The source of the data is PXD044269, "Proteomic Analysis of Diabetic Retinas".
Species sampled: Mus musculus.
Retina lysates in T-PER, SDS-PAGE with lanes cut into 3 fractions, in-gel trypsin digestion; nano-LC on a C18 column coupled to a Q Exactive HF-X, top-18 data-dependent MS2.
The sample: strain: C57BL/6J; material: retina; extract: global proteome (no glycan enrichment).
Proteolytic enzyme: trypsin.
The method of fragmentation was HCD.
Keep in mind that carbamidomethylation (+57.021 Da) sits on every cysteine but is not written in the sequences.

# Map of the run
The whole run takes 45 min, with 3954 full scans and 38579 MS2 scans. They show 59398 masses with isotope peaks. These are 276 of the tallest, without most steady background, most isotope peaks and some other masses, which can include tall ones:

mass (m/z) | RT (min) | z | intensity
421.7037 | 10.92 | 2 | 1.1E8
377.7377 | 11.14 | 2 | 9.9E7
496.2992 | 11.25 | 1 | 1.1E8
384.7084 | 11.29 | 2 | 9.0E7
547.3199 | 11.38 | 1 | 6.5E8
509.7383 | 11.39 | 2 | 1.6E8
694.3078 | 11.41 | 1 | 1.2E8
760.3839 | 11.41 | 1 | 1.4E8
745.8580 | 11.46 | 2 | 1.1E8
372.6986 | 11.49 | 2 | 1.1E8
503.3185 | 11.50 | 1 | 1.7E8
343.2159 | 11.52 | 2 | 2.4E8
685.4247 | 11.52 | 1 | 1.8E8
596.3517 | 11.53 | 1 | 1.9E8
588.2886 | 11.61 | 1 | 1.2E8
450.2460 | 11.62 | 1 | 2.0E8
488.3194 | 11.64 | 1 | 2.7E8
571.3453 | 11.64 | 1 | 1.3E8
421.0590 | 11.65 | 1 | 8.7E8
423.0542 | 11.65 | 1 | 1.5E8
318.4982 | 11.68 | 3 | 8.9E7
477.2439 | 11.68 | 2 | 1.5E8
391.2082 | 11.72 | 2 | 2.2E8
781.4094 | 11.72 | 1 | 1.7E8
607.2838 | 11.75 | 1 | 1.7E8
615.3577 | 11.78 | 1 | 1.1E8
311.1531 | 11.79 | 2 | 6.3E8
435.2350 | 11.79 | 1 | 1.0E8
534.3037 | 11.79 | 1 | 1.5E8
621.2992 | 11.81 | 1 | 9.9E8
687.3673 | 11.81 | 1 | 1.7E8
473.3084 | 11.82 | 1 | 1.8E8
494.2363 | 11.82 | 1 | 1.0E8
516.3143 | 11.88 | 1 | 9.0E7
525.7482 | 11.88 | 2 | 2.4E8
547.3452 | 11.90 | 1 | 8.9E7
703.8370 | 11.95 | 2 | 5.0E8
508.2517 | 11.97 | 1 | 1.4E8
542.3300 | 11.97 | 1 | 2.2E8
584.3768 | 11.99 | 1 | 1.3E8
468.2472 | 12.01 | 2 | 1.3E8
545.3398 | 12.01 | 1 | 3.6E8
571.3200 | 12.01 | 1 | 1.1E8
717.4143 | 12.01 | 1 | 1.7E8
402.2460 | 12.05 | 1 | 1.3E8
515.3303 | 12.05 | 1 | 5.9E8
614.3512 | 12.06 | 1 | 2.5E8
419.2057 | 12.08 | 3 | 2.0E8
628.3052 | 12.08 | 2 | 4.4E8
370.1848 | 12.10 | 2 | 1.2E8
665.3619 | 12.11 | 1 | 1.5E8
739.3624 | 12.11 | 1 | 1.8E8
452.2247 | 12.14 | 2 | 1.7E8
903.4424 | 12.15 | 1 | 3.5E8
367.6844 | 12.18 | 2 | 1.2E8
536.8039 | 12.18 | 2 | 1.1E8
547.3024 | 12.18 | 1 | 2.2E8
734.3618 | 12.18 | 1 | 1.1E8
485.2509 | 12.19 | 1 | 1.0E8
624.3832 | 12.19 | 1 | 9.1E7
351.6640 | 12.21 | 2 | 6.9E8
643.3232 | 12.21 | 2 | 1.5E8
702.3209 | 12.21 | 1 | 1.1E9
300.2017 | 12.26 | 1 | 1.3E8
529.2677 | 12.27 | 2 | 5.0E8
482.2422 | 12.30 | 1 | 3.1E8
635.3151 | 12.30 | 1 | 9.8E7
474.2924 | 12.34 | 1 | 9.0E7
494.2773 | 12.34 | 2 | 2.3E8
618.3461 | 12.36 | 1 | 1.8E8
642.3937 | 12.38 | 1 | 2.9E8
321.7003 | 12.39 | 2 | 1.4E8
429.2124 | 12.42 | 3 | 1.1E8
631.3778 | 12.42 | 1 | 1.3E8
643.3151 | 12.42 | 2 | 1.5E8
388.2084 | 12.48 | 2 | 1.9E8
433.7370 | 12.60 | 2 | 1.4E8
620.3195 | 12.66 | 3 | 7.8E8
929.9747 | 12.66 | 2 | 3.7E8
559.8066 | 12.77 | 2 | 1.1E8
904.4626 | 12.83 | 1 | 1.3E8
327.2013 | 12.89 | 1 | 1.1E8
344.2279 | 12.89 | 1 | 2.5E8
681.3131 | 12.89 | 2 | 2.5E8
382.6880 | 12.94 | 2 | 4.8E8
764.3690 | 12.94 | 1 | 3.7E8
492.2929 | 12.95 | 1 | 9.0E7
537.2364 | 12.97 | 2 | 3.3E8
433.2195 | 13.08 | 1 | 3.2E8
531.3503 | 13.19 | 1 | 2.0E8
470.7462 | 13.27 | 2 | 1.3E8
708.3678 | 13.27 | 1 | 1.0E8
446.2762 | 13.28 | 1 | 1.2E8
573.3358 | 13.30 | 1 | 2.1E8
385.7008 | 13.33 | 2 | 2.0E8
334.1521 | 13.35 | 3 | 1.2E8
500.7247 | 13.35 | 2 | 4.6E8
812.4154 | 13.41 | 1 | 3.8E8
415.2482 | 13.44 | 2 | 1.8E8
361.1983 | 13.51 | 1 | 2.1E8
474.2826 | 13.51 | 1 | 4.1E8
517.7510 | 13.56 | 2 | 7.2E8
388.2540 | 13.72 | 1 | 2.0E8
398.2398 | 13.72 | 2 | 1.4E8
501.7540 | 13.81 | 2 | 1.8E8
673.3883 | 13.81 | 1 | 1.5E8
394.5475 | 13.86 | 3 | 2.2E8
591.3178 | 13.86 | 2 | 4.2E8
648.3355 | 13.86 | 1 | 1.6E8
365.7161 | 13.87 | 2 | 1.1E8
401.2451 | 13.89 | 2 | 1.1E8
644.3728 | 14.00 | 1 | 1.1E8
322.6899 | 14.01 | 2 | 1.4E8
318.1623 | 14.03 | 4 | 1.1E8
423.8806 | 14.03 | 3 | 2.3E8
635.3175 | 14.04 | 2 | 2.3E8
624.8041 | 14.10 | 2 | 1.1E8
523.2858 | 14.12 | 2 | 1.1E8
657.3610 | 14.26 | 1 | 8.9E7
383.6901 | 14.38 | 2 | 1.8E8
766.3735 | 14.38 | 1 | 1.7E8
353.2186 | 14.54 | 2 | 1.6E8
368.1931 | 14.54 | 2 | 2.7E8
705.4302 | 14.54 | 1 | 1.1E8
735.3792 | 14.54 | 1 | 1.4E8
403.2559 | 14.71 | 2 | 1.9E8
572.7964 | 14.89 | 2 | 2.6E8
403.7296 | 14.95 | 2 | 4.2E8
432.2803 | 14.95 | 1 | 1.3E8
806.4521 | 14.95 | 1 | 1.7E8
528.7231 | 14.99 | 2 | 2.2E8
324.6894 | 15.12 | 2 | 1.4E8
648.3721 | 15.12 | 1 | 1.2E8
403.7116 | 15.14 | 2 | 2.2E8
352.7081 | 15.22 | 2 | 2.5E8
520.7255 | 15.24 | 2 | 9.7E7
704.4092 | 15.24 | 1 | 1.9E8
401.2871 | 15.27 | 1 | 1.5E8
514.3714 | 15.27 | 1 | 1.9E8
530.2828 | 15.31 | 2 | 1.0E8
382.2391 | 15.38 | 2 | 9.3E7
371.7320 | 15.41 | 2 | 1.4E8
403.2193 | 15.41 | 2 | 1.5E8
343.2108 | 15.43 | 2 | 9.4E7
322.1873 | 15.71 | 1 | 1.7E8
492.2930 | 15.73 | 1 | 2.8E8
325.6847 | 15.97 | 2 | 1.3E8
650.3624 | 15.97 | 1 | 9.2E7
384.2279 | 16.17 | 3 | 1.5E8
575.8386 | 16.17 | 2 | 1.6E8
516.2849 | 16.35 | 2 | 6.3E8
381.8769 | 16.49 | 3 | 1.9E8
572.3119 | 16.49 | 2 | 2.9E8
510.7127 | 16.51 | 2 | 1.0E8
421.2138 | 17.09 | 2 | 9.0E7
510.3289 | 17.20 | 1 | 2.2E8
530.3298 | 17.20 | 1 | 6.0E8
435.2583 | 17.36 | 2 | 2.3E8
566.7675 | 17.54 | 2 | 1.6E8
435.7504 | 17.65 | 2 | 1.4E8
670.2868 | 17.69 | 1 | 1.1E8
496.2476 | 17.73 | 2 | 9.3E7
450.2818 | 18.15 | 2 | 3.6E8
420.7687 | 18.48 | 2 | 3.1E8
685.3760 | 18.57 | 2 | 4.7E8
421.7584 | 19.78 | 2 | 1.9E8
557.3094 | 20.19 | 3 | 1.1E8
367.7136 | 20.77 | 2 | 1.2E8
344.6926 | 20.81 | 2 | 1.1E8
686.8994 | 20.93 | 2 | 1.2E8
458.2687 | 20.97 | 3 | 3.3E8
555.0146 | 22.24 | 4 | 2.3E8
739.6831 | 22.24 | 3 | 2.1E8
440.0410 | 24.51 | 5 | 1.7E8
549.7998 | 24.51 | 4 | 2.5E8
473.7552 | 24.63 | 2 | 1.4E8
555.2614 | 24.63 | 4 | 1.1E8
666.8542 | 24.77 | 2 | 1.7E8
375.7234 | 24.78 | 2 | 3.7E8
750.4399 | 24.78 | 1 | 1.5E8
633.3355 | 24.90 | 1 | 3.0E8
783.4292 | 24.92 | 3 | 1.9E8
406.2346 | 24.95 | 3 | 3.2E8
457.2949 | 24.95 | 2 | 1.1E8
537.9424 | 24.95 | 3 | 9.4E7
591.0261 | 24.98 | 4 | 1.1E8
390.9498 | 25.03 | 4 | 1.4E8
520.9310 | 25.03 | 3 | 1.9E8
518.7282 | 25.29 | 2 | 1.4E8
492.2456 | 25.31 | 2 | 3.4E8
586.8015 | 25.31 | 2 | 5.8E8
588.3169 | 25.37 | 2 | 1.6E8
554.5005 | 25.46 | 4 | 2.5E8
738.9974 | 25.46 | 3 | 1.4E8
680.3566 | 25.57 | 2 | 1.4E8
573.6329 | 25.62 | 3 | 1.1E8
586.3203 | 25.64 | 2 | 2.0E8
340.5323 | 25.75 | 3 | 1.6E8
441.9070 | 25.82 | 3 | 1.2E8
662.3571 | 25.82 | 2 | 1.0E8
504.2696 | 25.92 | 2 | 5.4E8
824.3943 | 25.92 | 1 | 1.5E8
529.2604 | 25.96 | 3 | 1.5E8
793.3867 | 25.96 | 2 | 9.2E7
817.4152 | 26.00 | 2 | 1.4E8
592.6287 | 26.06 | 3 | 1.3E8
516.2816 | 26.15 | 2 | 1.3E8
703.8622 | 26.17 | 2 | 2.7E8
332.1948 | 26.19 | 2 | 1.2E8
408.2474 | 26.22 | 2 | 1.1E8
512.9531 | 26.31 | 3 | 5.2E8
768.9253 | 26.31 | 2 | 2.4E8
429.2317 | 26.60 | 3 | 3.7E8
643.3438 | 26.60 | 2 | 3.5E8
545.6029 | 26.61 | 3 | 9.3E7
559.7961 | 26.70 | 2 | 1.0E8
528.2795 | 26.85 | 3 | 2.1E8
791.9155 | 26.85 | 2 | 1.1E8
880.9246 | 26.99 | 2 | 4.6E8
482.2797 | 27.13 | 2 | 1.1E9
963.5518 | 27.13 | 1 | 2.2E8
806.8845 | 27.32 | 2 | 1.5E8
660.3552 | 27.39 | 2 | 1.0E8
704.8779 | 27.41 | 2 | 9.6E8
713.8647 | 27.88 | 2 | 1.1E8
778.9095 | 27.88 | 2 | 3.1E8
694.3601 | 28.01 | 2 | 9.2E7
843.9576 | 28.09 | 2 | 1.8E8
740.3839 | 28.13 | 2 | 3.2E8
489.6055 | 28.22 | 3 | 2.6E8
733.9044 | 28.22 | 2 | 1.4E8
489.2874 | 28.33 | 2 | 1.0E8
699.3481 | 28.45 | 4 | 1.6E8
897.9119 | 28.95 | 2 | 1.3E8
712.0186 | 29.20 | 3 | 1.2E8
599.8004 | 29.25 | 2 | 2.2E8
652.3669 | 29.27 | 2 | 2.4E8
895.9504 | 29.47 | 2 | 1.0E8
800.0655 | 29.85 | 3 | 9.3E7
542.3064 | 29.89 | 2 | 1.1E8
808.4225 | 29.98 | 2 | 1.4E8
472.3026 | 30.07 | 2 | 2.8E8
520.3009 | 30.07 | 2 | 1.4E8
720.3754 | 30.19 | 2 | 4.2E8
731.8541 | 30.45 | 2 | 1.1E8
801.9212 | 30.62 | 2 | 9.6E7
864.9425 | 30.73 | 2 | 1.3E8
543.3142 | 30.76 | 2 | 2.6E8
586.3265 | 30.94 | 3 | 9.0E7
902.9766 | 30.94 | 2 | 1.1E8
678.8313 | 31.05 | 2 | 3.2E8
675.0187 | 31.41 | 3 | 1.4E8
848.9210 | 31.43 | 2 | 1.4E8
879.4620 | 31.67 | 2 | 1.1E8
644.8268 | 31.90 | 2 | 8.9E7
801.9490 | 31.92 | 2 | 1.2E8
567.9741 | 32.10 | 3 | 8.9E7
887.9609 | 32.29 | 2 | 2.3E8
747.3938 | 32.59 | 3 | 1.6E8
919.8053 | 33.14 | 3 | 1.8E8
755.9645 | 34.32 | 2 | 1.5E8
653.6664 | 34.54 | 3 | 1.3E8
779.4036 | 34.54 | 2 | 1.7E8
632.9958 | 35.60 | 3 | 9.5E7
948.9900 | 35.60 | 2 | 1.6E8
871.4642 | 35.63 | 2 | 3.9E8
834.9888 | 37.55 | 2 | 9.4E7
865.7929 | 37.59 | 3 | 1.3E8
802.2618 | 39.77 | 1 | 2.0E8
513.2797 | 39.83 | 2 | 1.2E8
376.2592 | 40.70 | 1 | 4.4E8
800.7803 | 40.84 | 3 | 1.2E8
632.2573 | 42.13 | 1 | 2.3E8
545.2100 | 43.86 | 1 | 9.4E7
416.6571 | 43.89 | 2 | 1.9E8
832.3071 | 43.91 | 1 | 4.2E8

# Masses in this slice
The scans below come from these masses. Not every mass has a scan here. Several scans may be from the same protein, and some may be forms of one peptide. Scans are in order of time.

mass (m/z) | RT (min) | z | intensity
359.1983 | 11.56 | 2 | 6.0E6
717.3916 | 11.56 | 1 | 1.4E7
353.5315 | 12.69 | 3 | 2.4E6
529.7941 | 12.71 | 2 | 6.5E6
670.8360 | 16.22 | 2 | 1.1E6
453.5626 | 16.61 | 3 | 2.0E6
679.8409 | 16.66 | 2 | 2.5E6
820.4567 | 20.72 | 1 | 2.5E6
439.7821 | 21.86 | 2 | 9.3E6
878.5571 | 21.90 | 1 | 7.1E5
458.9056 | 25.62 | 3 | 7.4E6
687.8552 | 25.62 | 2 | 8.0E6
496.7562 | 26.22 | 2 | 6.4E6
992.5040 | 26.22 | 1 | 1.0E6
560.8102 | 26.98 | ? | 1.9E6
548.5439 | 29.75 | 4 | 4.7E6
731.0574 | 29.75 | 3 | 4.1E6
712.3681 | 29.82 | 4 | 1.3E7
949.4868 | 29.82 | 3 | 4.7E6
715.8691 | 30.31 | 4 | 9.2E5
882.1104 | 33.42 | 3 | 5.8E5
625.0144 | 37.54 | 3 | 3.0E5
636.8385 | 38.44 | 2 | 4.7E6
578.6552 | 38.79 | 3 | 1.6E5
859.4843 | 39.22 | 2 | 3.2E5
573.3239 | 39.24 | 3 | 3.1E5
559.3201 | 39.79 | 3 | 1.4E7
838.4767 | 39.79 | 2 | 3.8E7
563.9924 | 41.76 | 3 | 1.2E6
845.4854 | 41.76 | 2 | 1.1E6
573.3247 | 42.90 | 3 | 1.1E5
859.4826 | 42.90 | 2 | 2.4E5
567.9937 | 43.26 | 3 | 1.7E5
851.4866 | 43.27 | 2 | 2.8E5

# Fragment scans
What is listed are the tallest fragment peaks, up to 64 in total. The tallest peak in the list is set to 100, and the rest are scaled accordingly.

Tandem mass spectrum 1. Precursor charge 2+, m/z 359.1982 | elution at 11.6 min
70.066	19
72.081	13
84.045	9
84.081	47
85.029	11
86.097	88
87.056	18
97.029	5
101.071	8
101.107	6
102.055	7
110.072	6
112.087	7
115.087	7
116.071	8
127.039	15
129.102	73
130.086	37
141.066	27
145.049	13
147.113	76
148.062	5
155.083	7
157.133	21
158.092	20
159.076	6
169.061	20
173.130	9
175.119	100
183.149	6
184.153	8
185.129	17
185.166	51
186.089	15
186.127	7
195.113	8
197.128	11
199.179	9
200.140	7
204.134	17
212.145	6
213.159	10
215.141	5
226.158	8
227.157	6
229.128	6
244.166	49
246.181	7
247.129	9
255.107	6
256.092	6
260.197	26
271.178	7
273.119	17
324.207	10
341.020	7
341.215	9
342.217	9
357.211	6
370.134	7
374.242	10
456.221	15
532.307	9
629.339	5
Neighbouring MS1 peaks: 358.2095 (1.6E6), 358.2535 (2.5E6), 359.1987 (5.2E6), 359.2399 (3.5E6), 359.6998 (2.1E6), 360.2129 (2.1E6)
Sequences that fit:
  ANSANLK 0.95
Explained peaks:
147.113	y1
260.197	y2
374.242	y3
532.307	y5
186.089	b2
273.119	b3
129.102	y1-18
130.086	y1-17
357.211	y3-17
169.061	b2-17
255.107	b3-18
256.092	b3-17
158.092	a2
84.081	immonium K-17
86.097	immonium L/I
87.056	immonium N
101.107	immonium K

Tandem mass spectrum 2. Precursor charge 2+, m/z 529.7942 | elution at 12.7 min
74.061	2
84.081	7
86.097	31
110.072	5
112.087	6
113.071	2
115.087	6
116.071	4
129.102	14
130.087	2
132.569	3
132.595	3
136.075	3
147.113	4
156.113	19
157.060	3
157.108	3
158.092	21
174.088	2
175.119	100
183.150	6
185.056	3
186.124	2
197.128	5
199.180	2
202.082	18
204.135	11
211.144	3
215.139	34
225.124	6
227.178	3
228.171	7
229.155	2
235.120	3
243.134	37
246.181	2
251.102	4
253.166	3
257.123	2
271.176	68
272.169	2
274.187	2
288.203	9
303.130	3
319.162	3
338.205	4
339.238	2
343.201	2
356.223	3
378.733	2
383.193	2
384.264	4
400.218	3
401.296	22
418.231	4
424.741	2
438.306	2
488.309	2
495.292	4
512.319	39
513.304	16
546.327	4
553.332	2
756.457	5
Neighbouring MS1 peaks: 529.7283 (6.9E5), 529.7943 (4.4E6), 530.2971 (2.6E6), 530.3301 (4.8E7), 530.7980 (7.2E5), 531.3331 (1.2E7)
Sequences that fit:
  SNTPIKVDGK 0.99
Explained peaks:
147.113	y1
204.135	y2
319.162	y3
418.231	y4
546.327	y5
756.457	y7
378.733	y7^2+
202.082	b2
303.130	b3
129.102	y1-18
130.087	y1-17
186.124	y2-18
400.218	y4-18
185.056	b2-17
174.088	a2
74.061	immonium T
84.081	immonium K-17
86.097	immonium L/I

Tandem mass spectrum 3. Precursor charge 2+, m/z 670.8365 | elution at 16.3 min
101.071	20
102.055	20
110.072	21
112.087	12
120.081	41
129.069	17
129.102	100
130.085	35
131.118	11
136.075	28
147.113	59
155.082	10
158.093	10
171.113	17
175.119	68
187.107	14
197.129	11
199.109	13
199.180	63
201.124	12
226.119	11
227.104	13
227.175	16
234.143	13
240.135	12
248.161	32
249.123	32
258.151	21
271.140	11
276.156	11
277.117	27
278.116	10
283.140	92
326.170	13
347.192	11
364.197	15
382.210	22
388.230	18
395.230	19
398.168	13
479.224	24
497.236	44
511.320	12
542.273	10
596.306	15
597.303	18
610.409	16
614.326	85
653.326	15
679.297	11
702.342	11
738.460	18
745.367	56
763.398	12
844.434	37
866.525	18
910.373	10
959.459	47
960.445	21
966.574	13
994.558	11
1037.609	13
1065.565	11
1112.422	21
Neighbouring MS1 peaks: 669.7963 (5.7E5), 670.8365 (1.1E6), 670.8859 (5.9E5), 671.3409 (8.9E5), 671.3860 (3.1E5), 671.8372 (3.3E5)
Sequences that fit:
  VD(-h2o)GKDVMPEVNR 0.75
Explained peaks:
175.119	y1
388.230	y3
614.326	y5
745.367	y6
844.434	y7
959.459	y8
382.210	b4
497.236	b5
596.306	b6
158.093	y1-17
597.303	y5-17
364.197	b4-18
479.224	b5-18
226.119	a3
283.140	internal-D(-h2o)GK
326.170	internal-PEV
398.168	internal-D(-h2o)GKD
102.055	immonium E
112.087	immonium R-17

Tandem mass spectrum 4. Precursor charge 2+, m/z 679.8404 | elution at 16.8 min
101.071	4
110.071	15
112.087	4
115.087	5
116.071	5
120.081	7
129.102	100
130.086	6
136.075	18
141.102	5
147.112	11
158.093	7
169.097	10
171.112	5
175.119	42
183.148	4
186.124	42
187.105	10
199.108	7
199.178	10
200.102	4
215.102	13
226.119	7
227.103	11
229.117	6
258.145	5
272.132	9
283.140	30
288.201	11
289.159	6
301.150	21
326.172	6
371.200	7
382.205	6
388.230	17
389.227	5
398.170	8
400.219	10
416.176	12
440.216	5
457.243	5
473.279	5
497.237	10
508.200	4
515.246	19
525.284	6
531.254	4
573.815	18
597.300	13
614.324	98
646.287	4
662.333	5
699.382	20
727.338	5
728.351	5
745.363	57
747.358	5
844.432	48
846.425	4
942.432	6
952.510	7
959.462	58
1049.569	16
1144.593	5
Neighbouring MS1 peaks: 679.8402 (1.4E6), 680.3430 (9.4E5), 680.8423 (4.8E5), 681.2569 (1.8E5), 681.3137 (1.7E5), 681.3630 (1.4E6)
Sequences that fit:
  VDGKDVMPEVNR 0.99
Explained peaks:
175.119	y1
289.159	y2
388.230	y3
844.432	y7
959.462	y8
215.102	b2
400.219	b4
515.246	b5
745.363	b7
158.093	y1-17
272.132	y2-17
371.200	y3-17
597.300	y5-17
942.432	y8-17
382.205	b4-18
497.237	b5-18
727.338	b7-18
187.105	a2
186.124	internal-GK
199.108	internal-PE-28
227.103	internal-PE
229.117	internal-EV
301.150	internal-DGK
326.172	internal-PEV
416.176	internal-DGKD
440.216	internal-PEVN
112.087	immonium R-17

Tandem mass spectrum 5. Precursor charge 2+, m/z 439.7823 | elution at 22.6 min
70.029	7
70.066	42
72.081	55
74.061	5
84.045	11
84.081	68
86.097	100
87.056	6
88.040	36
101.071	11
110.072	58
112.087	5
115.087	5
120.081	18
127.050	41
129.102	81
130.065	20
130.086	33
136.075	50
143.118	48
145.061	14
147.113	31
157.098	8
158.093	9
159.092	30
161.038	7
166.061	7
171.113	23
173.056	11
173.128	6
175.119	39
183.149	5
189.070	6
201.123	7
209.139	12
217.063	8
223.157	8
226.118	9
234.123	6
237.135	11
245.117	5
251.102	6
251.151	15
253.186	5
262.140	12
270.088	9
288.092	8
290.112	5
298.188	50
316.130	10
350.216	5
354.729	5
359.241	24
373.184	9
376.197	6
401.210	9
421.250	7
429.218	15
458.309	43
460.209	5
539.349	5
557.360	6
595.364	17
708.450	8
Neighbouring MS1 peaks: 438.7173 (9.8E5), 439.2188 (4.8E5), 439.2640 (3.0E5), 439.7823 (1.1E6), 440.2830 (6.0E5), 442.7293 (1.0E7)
Sequences that fit:
  AVLHVALR 0.99
Explained peaks:
175.119	y1
359.241	y3
458.309	y4
595.364	y5
298.188	y5^2+
708.450	y6
354.729	y6^2+
171.113	b2
421.250	b4
158.093	y1-17
143.118	a2
350.216	internal-VLH
72.081	immonium V
86.097	immonium L/I
110.072	immonium H
112.087	immonium R-17

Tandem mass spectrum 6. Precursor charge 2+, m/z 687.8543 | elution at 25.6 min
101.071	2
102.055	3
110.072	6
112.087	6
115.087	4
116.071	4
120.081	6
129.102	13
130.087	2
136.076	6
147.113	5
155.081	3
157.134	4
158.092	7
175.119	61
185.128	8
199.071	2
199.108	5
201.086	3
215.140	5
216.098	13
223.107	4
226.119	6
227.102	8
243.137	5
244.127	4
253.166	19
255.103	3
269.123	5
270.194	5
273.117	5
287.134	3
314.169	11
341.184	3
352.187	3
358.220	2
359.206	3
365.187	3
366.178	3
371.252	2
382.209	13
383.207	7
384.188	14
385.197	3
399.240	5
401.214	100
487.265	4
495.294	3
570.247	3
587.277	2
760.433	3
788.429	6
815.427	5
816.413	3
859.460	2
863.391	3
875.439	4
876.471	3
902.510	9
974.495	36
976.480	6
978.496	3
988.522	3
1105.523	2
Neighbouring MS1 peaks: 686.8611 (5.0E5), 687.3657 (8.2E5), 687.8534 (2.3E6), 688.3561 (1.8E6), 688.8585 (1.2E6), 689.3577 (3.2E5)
Sequences that fit:
  LRELFEADPER 0.99
Explained peaks:
175.119	y1
401.214	y3
587.277	y5
863.391	y7
976.480	y8
1105.523	y9
270.194	b2
399.240	b3
788.429	b6
859.460	b7
974.495	b8
158.092	y1-17
287.134	y2-17
383.207	y3-18
384.188	y3-17
570.247	y5-17
253.166	b2-17
382.209	b3-17
495.294	b4-17
760.433	a6
199.108	internal-PE-28
201.086	internal-EA
215.140	internal-EL-28
227.102	internal-PE
243.137	internal-EL
102.055	immonium E
112.087	immonium R-17
120.081	immonium F

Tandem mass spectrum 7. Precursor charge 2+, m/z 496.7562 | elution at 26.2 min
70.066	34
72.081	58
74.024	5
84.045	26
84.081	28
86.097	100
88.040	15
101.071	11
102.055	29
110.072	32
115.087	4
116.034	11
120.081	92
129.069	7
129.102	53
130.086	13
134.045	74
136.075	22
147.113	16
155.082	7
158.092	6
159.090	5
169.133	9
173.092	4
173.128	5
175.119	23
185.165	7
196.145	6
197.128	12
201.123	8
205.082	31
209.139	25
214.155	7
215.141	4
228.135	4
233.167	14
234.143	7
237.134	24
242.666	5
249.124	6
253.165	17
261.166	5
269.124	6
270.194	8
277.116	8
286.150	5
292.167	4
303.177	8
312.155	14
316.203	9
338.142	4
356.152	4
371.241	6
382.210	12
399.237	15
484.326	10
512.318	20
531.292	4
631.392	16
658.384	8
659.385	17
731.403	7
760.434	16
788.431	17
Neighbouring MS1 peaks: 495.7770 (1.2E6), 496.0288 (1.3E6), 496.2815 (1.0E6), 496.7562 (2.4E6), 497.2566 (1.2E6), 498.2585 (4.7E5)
Compared with scan 6, the neutral mass is about 382.20 Da lighter. The peaks in common include that scan's b2, b3 and b6. Shifted by that mass: scan 6's y5 to 205.082 (y2 here).
Sequences that fit:
  LRELFEAD 0.99
Explained peaks:
134.045	y1
205.082	y2
270.194	b2
399.237	b3
512.318	b4
659.385	b5
788.431	b6
116.034	y1-18
253.165	b2-17
382.210	b3-17
371.241	a3
484.326	a4
631.392	a5
760.434	a6
84.045	immonium E-18
86.097	immonium L/I
88.040	immonium D
102.055	immonium E
120.081	immonium F

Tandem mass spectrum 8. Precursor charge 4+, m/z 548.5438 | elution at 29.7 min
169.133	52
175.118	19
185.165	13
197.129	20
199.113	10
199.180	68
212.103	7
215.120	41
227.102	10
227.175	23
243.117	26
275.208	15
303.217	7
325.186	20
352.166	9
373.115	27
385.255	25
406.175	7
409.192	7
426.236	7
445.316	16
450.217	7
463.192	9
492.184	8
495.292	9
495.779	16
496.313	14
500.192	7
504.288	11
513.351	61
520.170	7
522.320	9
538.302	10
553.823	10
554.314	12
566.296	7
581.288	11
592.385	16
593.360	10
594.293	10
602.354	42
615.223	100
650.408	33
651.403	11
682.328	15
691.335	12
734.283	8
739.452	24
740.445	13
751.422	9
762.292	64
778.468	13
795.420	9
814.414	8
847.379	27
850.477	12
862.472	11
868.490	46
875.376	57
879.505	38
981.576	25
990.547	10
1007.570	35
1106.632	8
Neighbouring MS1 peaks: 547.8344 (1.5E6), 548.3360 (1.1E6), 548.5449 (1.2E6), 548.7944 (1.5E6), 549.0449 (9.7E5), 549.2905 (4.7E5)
Sequences that fit:
  M(ox)IPCD(-h2o)FLIPVQTQHPIRK 0.75
Explained peaks:
303.217	y2
513.351	y4
650.408	y5
778.468	y6
879.505	y7
1007.570	y8
504.288	y8^2+
1106.632	y9
553.823	y9^2+
602.354	y10^2+
615.223	b5
762.292	b6
875.376	b7
990.547	y8-17
495.292	y8-18^2+
495.779	y8-17^2+
197.129	b2-64
243.117	b2-18
500.192	b4-18
847.379	a7
199.180	internal-LI-28
227.175	internal-LI
325.186	internal-PVQ
426.236	internal-PVQT

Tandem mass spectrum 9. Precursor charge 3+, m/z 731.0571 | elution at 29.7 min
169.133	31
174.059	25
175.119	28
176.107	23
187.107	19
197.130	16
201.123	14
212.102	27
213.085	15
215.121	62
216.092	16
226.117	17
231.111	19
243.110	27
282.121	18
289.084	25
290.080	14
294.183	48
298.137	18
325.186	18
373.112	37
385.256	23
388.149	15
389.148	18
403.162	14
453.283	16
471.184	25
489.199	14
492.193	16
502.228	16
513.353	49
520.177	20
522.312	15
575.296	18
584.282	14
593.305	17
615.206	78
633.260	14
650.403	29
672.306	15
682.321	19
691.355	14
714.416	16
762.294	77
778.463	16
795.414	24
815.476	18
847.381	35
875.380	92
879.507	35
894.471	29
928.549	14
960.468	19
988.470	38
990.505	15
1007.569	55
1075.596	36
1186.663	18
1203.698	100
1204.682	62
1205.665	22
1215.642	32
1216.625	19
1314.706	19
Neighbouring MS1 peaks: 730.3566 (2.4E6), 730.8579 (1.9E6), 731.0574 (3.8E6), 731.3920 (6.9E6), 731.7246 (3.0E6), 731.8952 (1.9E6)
Sequences that fit:
  M(ox)IPCD(-h2o)FLIPVQTQHPIRK 0.35
Explained peaks:
513.353	y4
650.403	y5
778.463	y6
879.507	y7
1007.569	y8
1203.698	y10
762.294	b6
875.380	b7
988.470	b8
1186.663	y10-17
197.130	b2-64
294.183	b3-64
847.381	a7
960.468	a8
325.186	internal-PVQ
691.355	internal-PVQTQH

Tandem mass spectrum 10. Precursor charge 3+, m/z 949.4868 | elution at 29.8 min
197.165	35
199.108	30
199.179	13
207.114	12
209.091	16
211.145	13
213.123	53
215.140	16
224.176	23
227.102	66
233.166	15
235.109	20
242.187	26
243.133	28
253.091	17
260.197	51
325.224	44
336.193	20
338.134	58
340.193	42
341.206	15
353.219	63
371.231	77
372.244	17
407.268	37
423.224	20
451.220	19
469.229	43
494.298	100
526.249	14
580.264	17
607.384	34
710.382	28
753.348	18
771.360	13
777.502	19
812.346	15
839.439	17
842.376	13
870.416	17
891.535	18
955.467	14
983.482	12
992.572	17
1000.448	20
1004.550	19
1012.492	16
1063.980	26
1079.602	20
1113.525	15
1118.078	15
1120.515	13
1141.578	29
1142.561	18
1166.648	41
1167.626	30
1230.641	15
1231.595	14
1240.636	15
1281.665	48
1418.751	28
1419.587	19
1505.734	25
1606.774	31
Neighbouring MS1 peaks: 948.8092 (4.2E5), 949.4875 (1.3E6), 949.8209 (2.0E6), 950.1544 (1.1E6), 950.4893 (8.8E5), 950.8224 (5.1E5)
Sequences that fit:
  KIEPELEGSSAVTSHDSSTNGLISFIK 0.99
Explained peaks:
260.197	y2
407.268	y3
494.298	y4
607.384	y5
777.502	y7
891.535	y8
992.572	y9
1079.602	y10
1166.648	y11
1281.665	y12
1418.751	y13
1505.734	y14
242.187	b2
371.231	b3
839.439	b7
1141.578	b11
1240.636	b12
1063.980	b21^2+
224.176	b2-18
353.219	b3-18
199.108	internal-EP-28
207.114	internal-SF-28
209.091	internal-EP-18
215.140	internal-IE-28
227.102	internal-EP
235.109	internal-SF
243.133	internal-IE
469.229	internal-IEPE
526.249	internal-PELEG

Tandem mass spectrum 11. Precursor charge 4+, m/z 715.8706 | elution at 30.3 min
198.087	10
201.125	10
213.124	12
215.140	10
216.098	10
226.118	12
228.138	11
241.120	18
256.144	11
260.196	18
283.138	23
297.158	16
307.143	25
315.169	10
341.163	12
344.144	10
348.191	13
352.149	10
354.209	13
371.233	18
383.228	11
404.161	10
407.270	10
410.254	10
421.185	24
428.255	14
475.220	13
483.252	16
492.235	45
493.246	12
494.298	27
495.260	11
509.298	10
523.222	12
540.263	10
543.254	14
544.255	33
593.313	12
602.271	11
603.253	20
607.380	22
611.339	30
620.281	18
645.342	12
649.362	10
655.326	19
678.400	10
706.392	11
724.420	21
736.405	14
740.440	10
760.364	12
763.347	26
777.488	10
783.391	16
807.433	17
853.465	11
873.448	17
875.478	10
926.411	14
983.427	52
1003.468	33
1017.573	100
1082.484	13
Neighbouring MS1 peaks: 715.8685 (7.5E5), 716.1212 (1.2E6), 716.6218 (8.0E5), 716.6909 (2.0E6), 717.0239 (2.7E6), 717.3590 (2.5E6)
Sequences that fit:
  KIEPE(me)LEGSSAVTSHDSSTNGLISFIK 0.35
Explained peaks:
260.196	y2
407.270	y3
494.298	y4
607.380	y5
777.488	y7
371.233	b3
611.339	b5
724.420	b6
853.465	b7

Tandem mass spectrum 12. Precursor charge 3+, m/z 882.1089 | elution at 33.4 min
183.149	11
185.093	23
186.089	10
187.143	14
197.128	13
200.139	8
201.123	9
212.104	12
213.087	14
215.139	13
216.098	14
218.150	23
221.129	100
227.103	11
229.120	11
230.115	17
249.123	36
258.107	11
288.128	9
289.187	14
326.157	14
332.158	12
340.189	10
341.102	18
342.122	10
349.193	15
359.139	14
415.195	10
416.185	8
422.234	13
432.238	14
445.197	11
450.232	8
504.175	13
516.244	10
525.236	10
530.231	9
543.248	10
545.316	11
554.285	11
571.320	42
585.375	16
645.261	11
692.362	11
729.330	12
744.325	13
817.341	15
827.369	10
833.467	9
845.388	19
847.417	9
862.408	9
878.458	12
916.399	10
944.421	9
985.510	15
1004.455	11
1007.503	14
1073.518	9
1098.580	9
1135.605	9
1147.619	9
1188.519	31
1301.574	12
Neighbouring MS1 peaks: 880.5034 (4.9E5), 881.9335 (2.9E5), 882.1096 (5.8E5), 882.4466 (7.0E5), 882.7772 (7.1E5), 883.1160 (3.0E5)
Sequences that fit:
  TFTTQETITNAETAKEWFLE(me)AAK 0.40
Explained peaks:
218.150	y2
289.187	y3
432.238	y4
1007.503	y8
1135.605	y9
249.123	b2
200.139	y2-18
201.123	y2-17
332.158	b3-18
221.129	a2

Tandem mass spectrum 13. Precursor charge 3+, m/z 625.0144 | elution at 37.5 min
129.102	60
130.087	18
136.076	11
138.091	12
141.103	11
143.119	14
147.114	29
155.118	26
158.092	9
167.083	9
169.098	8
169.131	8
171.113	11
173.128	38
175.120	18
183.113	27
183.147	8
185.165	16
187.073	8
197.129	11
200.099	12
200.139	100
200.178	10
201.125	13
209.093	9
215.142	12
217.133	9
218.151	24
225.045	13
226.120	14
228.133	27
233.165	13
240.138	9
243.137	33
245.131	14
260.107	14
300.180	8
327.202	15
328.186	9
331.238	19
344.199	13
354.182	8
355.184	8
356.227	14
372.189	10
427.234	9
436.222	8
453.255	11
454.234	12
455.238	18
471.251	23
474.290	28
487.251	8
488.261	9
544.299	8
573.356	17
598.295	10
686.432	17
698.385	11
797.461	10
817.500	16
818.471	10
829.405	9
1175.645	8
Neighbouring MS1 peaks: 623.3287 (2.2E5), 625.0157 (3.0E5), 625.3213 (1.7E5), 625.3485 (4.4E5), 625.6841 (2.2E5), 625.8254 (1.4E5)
Sequences that fit:
  NLVNKEVMQMLVE(me)LAK 0.90
Explained peaks:
147.114	y1
218.151	y2
331.238	y3
474.290	y4
573.356	y5
686.432	y6
817.500	y7
1175.645	y10
228.133	b2
327.202	b3
698.385	b6
797.461	b7
129.102	y1-18
130.087	y1-17
201.125	y2-17
200.139	a2
328.186	internal-E(me)LA
344.199	internal-MLV
372.189	internal-NKE

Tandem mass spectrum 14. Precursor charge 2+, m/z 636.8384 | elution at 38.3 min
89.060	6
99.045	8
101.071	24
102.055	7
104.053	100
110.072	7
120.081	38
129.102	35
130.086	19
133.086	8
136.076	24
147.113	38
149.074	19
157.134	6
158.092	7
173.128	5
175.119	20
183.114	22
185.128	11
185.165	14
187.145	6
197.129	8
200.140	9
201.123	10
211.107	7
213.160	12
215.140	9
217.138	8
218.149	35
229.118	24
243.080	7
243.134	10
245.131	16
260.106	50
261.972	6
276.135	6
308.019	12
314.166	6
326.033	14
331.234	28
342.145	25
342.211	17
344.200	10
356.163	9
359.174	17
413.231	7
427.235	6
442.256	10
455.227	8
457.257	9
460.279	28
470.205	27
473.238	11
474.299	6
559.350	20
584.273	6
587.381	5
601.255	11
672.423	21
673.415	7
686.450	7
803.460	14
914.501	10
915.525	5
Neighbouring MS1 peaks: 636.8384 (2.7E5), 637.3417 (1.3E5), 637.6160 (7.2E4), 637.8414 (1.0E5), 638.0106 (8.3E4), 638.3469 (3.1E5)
Relative to scan 13, the neutral mass is about 600.36 Da lighter. The peaks in common include scan 13's y1, y2 and y3.
Sequences that fit:
  (pyro)-EVMQMLVELAK 0.75
Explained peaks:
147.113	y1
218.149	y2
331.234	y3
460.279	y4
559.350	y5
672.423	y6
803.460	y7
211.107	b2
342.145	b3
470.205	b4
601.255	b5
129.102	y1-18
130.086	y1-17
200.140	y2-18
201.123	y2-17
914.501	y8-17
457.257	y8-18^2+
183.114	a2
157.134	internal-LA-28
185.128	internal-LA
185.165	internal-LV-28
213.160	internal-LV
215.140	internal-EL-28
217.138	internal-ML-28
229.118	internal-VE
243.134	internal-EL
245.131	internal-ML
260.106	internal-MQ
344.200	internal-MLV
359.174	internal-VMQ
473.238	internal-MLVE
101.071	immonium Q
102.055	immonium E
104.053	immonium M

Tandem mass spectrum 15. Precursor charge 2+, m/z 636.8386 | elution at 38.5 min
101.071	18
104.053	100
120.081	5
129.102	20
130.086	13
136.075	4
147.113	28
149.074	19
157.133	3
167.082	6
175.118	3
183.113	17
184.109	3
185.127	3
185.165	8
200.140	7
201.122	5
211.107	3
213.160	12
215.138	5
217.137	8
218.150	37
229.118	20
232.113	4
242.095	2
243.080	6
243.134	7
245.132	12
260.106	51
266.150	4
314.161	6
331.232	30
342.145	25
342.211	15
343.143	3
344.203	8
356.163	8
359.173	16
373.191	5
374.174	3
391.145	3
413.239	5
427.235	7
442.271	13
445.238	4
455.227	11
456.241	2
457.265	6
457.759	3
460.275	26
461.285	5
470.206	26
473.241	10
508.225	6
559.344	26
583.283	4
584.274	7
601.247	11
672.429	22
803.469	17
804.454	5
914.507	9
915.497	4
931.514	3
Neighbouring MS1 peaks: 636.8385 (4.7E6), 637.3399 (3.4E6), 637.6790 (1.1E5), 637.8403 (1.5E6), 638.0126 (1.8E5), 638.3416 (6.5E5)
Compared with scan 13, the neutral mass is about 600.36 Da lighter. Shared peaks include scan 13's y1, y2 and y3.
Sequences that fit:
  (pyro)-EVMQMLVELAK 0.75
Explained peaks:
147.113	y1
218.150	y2
331.232	y3
460.275	y4
559.344	y5
672.429	y6
803.469	y7
211.107	b2
342.145	b3
470.206	b4
601.247	b5
129.102	y1-18
130.086	y1-17
200.140	y2-18
201.122	y2-17
914.507	y8-17
457.265	y8-18^2+
183.113	a2
157.133	internal-LA-28
185.127	internal-LA
185.165	internal-LV-28
213.160	internal-LV
215.138	internal-EL-28
217.137	internal-ML-28
229.118	internal-VE
232.113	internal-MQ-28
243.134	internal-EL
245.132	internal-ML
260.106	internal-MQ
359.173	internal-VMQ
373.191	internal-QML
391.145	internal-MQM
413.239	internal-VELA
473.241	internal-MLVE
101.071	immonium Q
104.053	immonium M

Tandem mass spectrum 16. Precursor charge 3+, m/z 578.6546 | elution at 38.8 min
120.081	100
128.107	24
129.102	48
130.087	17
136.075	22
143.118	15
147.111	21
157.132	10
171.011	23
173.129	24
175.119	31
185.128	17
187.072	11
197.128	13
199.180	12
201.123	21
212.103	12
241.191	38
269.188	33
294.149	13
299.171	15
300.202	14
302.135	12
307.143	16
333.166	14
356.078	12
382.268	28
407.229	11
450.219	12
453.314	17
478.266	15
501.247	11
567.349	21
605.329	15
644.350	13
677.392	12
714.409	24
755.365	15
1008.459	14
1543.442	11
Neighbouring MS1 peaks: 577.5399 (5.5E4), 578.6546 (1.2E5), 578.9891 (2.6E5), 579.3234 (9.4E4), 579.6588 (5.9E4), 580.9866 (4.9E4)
Sequences that fit:
  (ac)-ILLANFLAQTEALM(ox)K 0.90
Explained peaks:
147.111	y1
294.149	y2
407.229	y3
478.266	y4
269.188	b2
382.268	b3
453.314	b4
567.349	b5
714.409	b6
129.102	y1-18
130.087	y1-17
128.107	a1
241.191	a2
157.132	internal-LA-28
185.128	internal-LA
299.171	internal-LAN
302.135	internal-TEA
120.081	immonium F

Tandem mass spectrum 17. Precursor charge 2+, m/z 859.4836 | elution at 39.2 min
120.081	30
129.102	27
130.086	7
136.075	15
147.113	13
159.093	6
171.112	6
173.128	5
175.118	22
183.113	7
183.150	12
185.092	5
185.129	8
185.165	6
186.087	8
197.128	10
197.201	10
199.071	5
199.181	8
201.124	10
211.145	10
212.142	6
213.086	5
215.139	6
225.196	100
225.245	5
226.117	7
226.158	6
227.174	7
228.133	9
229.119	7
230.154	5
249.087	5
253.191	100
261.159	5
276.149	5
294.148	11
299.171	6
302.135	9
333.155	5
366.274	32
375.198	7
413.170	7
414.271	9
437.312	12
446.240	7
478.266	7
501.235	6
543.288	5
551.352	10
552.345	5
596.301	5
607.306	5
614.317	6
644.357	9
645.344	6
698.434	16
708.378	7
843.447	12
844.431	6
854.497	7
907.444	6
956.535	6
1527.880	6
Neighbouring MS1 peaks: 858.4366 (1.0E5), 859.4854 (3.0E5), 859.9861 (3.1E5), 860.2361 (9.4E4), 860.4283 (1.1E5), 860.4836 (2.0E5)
Against scan 16, this peptide measures about 15.99 Da lighter. Shared peaks include that scan's y1, y2 and y4. Moved by the same mass: scan 16's b2 to 253.191, b3 to 366.274, b5 to 551.352, b6 to 698.434.
Sequences that fit:
  (+26)-ILLANFLAQTEALM(ox)K 0.90
Explained peaks:
147.113	y1
294.148	y2
478.266	y4
607.306	y5
907.444	y8
253.191	b2
366.274	b3
437.312	b4
551.352	b5
698.434	b6
129.102	y1-18
130.086	y1-17
414.271	y4-64
644.357	y6-64
956.535	y9-64
225.196	a2
185.129	internal-LA
186.087	internal-AN
199.181	internal-LL-28
227.174	internal-LL
261.159	internal-FL
299.171	internal-LAN
302.135	internal-TEA
333.155	internal-ANF
446.240	internal-LANF
120.081	immonium F

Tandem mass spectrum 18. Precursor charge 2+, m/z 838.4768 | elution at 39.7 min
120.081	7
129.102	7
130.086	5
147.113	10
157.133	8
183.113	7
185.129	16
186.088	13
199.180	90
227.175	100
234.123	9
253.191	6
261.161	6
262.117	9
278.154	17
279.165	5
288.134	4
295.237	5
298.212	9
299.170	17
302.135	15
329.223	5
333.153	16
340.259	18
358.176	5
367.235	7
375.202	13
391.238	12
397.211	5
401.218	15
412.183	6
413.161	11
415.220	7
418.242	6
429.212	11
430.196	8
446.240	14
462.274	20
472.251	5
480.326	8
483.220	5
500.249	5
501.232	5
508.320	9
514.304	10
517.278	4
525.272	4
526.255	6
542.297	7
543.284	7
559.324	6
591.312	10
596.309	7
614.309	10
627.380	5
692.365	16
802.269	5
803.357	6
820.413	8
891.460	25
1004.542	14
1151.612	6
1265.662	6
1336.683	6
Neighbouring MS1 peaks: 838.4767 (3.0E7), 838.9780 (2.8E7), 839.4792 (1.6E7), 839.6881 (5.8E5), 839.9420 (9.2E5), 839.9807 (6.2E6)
Sequences that fit:
  ILLANFLAQTEALMK 0.99
Explained peaks:
147.113	y1
278.154	y2
391.238	y3
462.274	y4
591.312	y5
692.365	y6
820.413	y7
891.460	y8
446.240	y8^2+
1004.542	y9
1151.612	y10
1265.662	y11
1336.683	y12
227.175	b2
340.259	b3
129.102	y1-18
130.086	y1-17
508.320	b5-17
199.180	a2
157.133	internal-LA-28
185.129	internal-LA
186.088	internal-AN
234.123	internal-NF-28
261.161	internal-FL
262.117	internal-NF
298.212	internal-LLA
299.170	internal-LAN
302.135	internal-TEA
333.153	internal-ANF
375.202	internal-NFL
415.220	internal-TEAL
430.196	internal-AQTE
120.081	immonium F

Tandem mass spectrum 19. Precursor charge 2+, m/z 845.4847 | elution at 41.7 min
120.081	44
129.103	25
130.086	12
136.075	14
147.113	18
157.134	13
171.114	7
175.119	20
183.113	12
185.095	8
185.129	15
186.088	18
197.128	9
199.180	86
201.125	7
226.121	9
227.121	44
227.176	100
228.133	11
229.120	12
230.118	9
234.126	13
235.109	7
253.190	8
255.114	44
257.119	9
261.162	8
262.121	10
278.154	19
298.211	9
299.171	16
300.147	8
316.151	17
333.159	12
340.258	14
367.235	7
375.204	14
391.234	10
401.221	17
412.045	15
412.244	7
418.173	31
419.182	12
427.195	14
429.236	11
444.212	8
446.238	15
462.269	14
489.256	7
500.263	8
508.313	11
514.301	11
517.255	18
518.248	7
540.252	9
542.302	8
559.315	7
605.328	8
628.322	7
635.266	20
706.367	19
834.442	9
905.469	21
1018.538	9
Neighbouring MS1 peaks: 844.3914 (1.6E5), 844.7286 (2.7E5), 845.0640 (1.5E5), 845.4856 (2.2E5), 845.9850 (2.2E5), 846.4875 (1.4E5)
Compared with scan 18, the neutral mass is about 14.02 Da heavier. Recurring here: scan 18's b2, b3, y1, y2, y3 and y4. Moved by the same mass: scan 18's y5 to 605.328, y6 to 706.367, y7 to 834.442, y8 to 905.469, y9 to 1018.538.
Sequences that fit:
  ILLANFLAQTE(me)ALMK 0.90
Explained peaks:
147.113	y1
278.154	y2
391.234	y3
462.269	y4
605.328	y5
706.367	y6
834.442	y7
905.469	y8
1018.538	y9
227.176	b2
340.258	b3
129.103	y1-18
130.086	y1-17
508.313	b5-17
199.180	a2
298.211	internal-LLA
299.171	internal-LAN
316.151	internal-TE(me)A
375.204	internal-NFL
446.238	internal-LANF
120.081	immonium F

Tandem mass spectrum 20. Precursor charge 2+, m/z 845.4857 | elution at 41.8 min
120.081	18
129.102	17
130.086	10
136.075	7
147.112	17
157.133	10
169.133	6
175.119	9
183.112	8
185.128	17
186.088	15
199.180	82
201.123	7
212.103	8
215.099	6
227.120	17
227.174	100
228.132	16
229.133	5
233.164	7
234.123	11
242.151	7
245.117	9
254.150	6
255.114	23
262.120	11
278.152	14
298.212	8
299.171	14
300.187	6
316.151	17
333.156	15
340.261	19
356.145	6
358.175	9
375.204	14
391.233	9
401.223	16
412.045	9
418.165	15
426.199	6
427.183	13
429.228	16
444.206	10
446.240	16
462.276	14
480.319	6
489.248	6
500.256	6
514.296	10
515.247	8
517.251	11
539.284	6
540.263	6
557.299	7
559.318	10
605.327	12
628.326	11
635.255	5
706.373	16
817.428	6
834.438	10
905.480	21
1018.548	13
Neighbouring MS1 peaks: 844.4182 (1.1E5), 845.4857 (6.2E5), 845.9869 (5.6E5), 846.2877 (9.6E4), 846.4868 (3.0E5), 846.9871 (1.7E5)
Same precursor as scan 19 and at about the same time. The peaks in common include that scan's y2, y3, y4, y5, y6, y7, y8 and y9.
Sequences that fit:
  ILLANFLAQTE(me)ALMK 0.90
Explained peaks:
147.112	y1
278.152	y2
391.233	y3
462.276	y4
605.327	y5
706.373	y6
834.438	y7
905.480	y8
1018.548	y9
227.174	b2
340.261	b3
129.102	y1-18
130.086	y1-17
817.428	y7-17
199.180	a2
157.133	internal-LA-28
185.128	internal-LA
186.088	internal-AN
234.123	internal-NF-28
262.120	internal-NF
298.212	internal-LLA
299.171	internal-LAN
316.151	internal-TE(me)A
333.156	internal-ANF
375.204	internal-NFL
444.206	internal-AQTE(me)
446.240	internal-LANF
120.081	immonium F

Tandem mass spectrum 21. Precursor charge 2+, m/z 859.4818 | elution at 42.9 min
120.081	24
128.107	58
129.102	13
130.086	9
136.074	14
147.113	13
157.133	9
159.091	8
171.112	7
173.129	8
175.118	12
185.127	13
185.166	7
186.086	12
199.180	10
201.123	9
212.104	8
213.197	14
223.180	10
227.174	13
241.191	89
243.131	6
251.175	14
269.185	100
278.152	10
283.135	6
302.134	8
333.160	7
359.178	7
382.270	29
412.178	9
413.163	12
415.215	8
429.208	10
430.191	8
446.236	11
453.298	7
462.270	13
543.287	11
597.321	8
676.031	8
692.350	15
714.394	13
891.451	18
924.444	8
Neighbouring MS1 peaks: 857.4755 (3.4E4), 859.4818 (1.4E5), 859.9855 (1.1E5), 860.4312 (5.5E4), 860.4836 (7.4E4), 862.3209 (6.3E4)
Compared with scan 16, this peptide measures about 15.99 Da lighter. Recurring here: scan 16's b2, b3 and y1. Moved by the same mass: scan 16's y2 to 278.152, y4 to 462.270.
Sequences that fit:
  (ac)-ILLANFLAQTEALMK 0.85
Explained peaks:
147.113	y1
278.152	y2
462.270	y4
891.451	y8
446.236	y8^2+
269.185	b2
382.270	b3
453.298	b4
129.102	y1-18
130.086	y1-17
251.175	b2-18
128.107	a1
241.191	a2
157.133	internal-LA-28
185.127	internal-LA
186.086	internal-AN
199.180	internal-LL-28
227.174	internal-LL
302.134	internal-TEA
415.215	internal-TEAL
430.191	internal-AQTE
120.081	immonium F

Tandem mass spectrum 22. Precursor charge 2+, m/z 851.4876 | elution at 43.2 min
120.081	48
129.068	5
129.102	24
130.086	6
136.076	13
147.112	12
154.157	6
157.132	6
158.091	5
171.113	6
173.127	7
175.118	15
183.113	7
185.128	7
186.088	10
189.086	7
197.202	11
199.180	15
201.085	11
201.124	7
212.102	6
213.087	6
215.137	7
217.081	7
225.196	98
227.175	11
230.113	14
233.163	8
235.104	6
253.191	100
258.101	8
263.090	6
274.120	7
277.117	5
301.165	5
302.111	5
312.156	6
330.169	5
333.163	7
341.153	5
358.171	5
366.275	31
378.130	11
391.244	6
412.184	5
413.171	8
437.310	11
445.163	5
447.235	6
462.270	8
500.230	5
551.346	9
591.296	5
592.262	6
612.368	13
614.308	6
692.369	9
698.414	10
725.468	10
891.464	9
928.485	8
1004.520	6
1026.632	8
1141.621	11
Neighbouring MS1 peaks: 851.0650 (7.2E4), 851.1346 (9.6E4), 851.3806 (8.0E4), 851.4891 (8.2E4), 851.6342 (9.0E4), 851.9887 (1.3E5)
Compared with scan 17, the neutral mass is about 15.99 Da lighter. The peaks in common include that scan's b2, b3, b4, b5 and y1. Shifted by that mass: that scan's y4 to 462.270, y8 to 891.464.
Sequences that fit:
  (+26)-ILLANFLAQTEALMK 0.90
Explained peaks:
147.112	y1
391.244	y3
462.270	y4
692.369	y6
891.464	y8
253.191	b2
366.275	b3
437.310	b4
551.346	b5
698.414	b6
129.102	y1-18
130.086	y1-17
225.196	a2
157.132	internal-LA-28
158.091	internal-AN-28
185.128	internal-LA
186.088	internal-AN
199.180	internal-LL-28
201.085	internal-EA
212.102	internal-QT-18
227.175	internal-LL
230.113	internal-QT
120.081	immonium F

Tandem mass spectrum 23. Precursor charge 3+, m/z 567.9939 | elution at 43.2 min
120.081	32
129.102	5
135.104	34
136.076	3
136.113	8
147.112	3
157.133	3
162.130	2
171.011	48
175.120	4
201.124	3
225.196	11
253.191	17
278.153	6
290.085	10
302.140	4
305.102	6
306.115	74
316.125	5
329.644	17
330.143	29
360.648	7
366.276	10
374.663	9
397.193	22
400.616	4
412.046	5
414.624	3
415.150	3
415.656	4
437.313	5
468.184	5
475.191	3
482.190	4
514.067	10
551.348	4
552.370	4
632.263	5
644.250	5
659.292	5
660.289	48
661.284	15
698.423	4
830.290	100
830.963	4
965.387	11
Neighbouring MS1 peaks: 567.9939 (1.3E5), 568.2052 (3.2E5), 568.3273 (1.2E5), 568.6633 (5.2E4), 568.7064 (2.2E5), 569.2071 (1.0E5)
Sequences that fit:
  (+26)-ILLANFLAQTEALMK 0.40
Explained peaks:
147.112	y1
278.153	y2
253.191	b2
366.276	b3
437.313	b4
698.423	b6
129.102	y1-18
225.196	a2
120.081	immonium F

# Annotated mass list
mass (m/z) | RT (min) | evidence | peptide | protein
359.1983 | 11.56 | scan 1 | ANSANLK | Gpi
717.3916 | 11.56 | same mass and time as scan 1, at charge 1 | ANSANLK | Gpi
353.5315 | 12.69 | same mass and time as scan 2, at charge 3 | SNTPIKVDGK | Gpi
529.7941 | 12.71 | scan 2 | SNTPIKVDGK | Gpi
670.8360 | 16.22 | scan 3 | VD(-h2o)GKDVMPEVNR (uncertain) | Gpi, if the peptide is right
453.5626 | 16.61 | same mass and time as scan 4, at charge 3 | VDGKDVMPEVNR | Gpi
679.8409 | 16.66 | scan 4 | VDGKDVMPEVNR | Gpi
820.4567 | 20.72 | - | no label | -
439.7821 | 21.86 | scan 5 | AVLHVALR | Gpi
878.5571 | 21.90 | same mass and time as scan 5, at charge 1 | AVLHVALR | Gpi
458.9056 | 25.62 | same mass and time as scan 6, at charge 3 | LRELFEADPER | Gpi
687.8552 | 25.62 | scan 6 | LRELFEADPER | Gpi
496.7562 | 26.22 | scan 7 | LRELFEAD | Gpi
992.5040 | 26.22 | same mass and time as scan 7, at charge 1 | LRELFEAD | Gpi
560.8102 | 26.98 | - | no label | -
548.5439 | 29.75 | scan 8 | M(ox)IPCD(-h2o)FLIPVQTQHPIRK (uncertain) | Gpi, if the peptide is right
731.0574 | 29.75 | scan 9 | M(ox)IPCD(-h2o)FLIPVQTQHPIRK (only a guess) | Gpi, if the peptide is right
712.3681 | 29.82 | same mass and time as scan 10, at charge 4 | KIEPELEGSSAVTSHDSSTNGLISFIK | Gpi
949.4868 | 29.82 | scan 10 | KIEPELEGSSAVTSHDSSTNGLISFIK | Gpi
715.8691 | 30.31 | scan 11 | KIEPE(me)LEGSSAVTSHDSSTNGLISFIK (only a guess) | Gpi, if the peptide is right
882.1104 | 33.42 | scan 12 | TFTTQETITNAETAKEWFLE(me)AAK (only a guess) | Gpi, if the peptide is right
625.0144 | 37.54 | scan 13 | NLVNKEVMQMLVE(me)LAK | Gpi
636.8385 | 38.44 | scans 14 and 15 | (pyro)-EVMQMLVELAK (uncertain) | Gpi, if the peptide is right
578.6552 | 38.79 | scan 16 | (ac)-ILLANFLAQTEALM(ox)K | Gpi
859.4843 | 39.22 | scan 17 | (+26)-ILLANFLAQTEALM(ox)K | Gpi
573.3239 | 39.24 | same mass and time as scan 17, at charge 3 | (+26)-ILLANFLAQTEALM(ox)K | Gpi
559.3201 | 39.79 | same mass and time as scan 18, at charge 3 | ILLANFLAQTEALMK | Gpi
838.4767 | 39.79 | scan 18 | ILLANFLAQTEALMK | Gpi
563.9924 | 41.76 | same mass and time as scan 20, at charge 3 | ILLANFLAQTE(me)ALMK | Gpi
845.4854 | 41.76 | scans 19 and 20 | ILLANFLAQTE(me)ALMK | Gpi
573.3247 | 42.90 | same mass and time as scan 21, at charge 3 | (ac)-ILLANFLAQTEALMK | Gpi
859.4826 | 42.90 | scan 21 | (ac)-ILLANFLAQTEALMK | Gpi
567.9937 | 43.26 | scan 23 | (+26)-ILLANFLAQTEALMK (only a guess) | Gpi, if the peptide is right
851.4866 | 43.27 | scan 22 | (+26)-ILLANFLAQTEALMK | Gpi

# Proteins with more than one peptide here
- Scans 1, 2, 4, 5, 6, 7, 10, 13, 16, 17, 18, 19, 20, 21 and 22: 9 peptides of Glucose-6-phosphate isomerase (Gpi, P06745). These scans cover residues 19-36, 58-73, 97-104, 107-124, 424-438 and 524-550 of its 558 residues. Scans 3, 8, 9, 11, 12, 14, 15 and 23 may belong here too.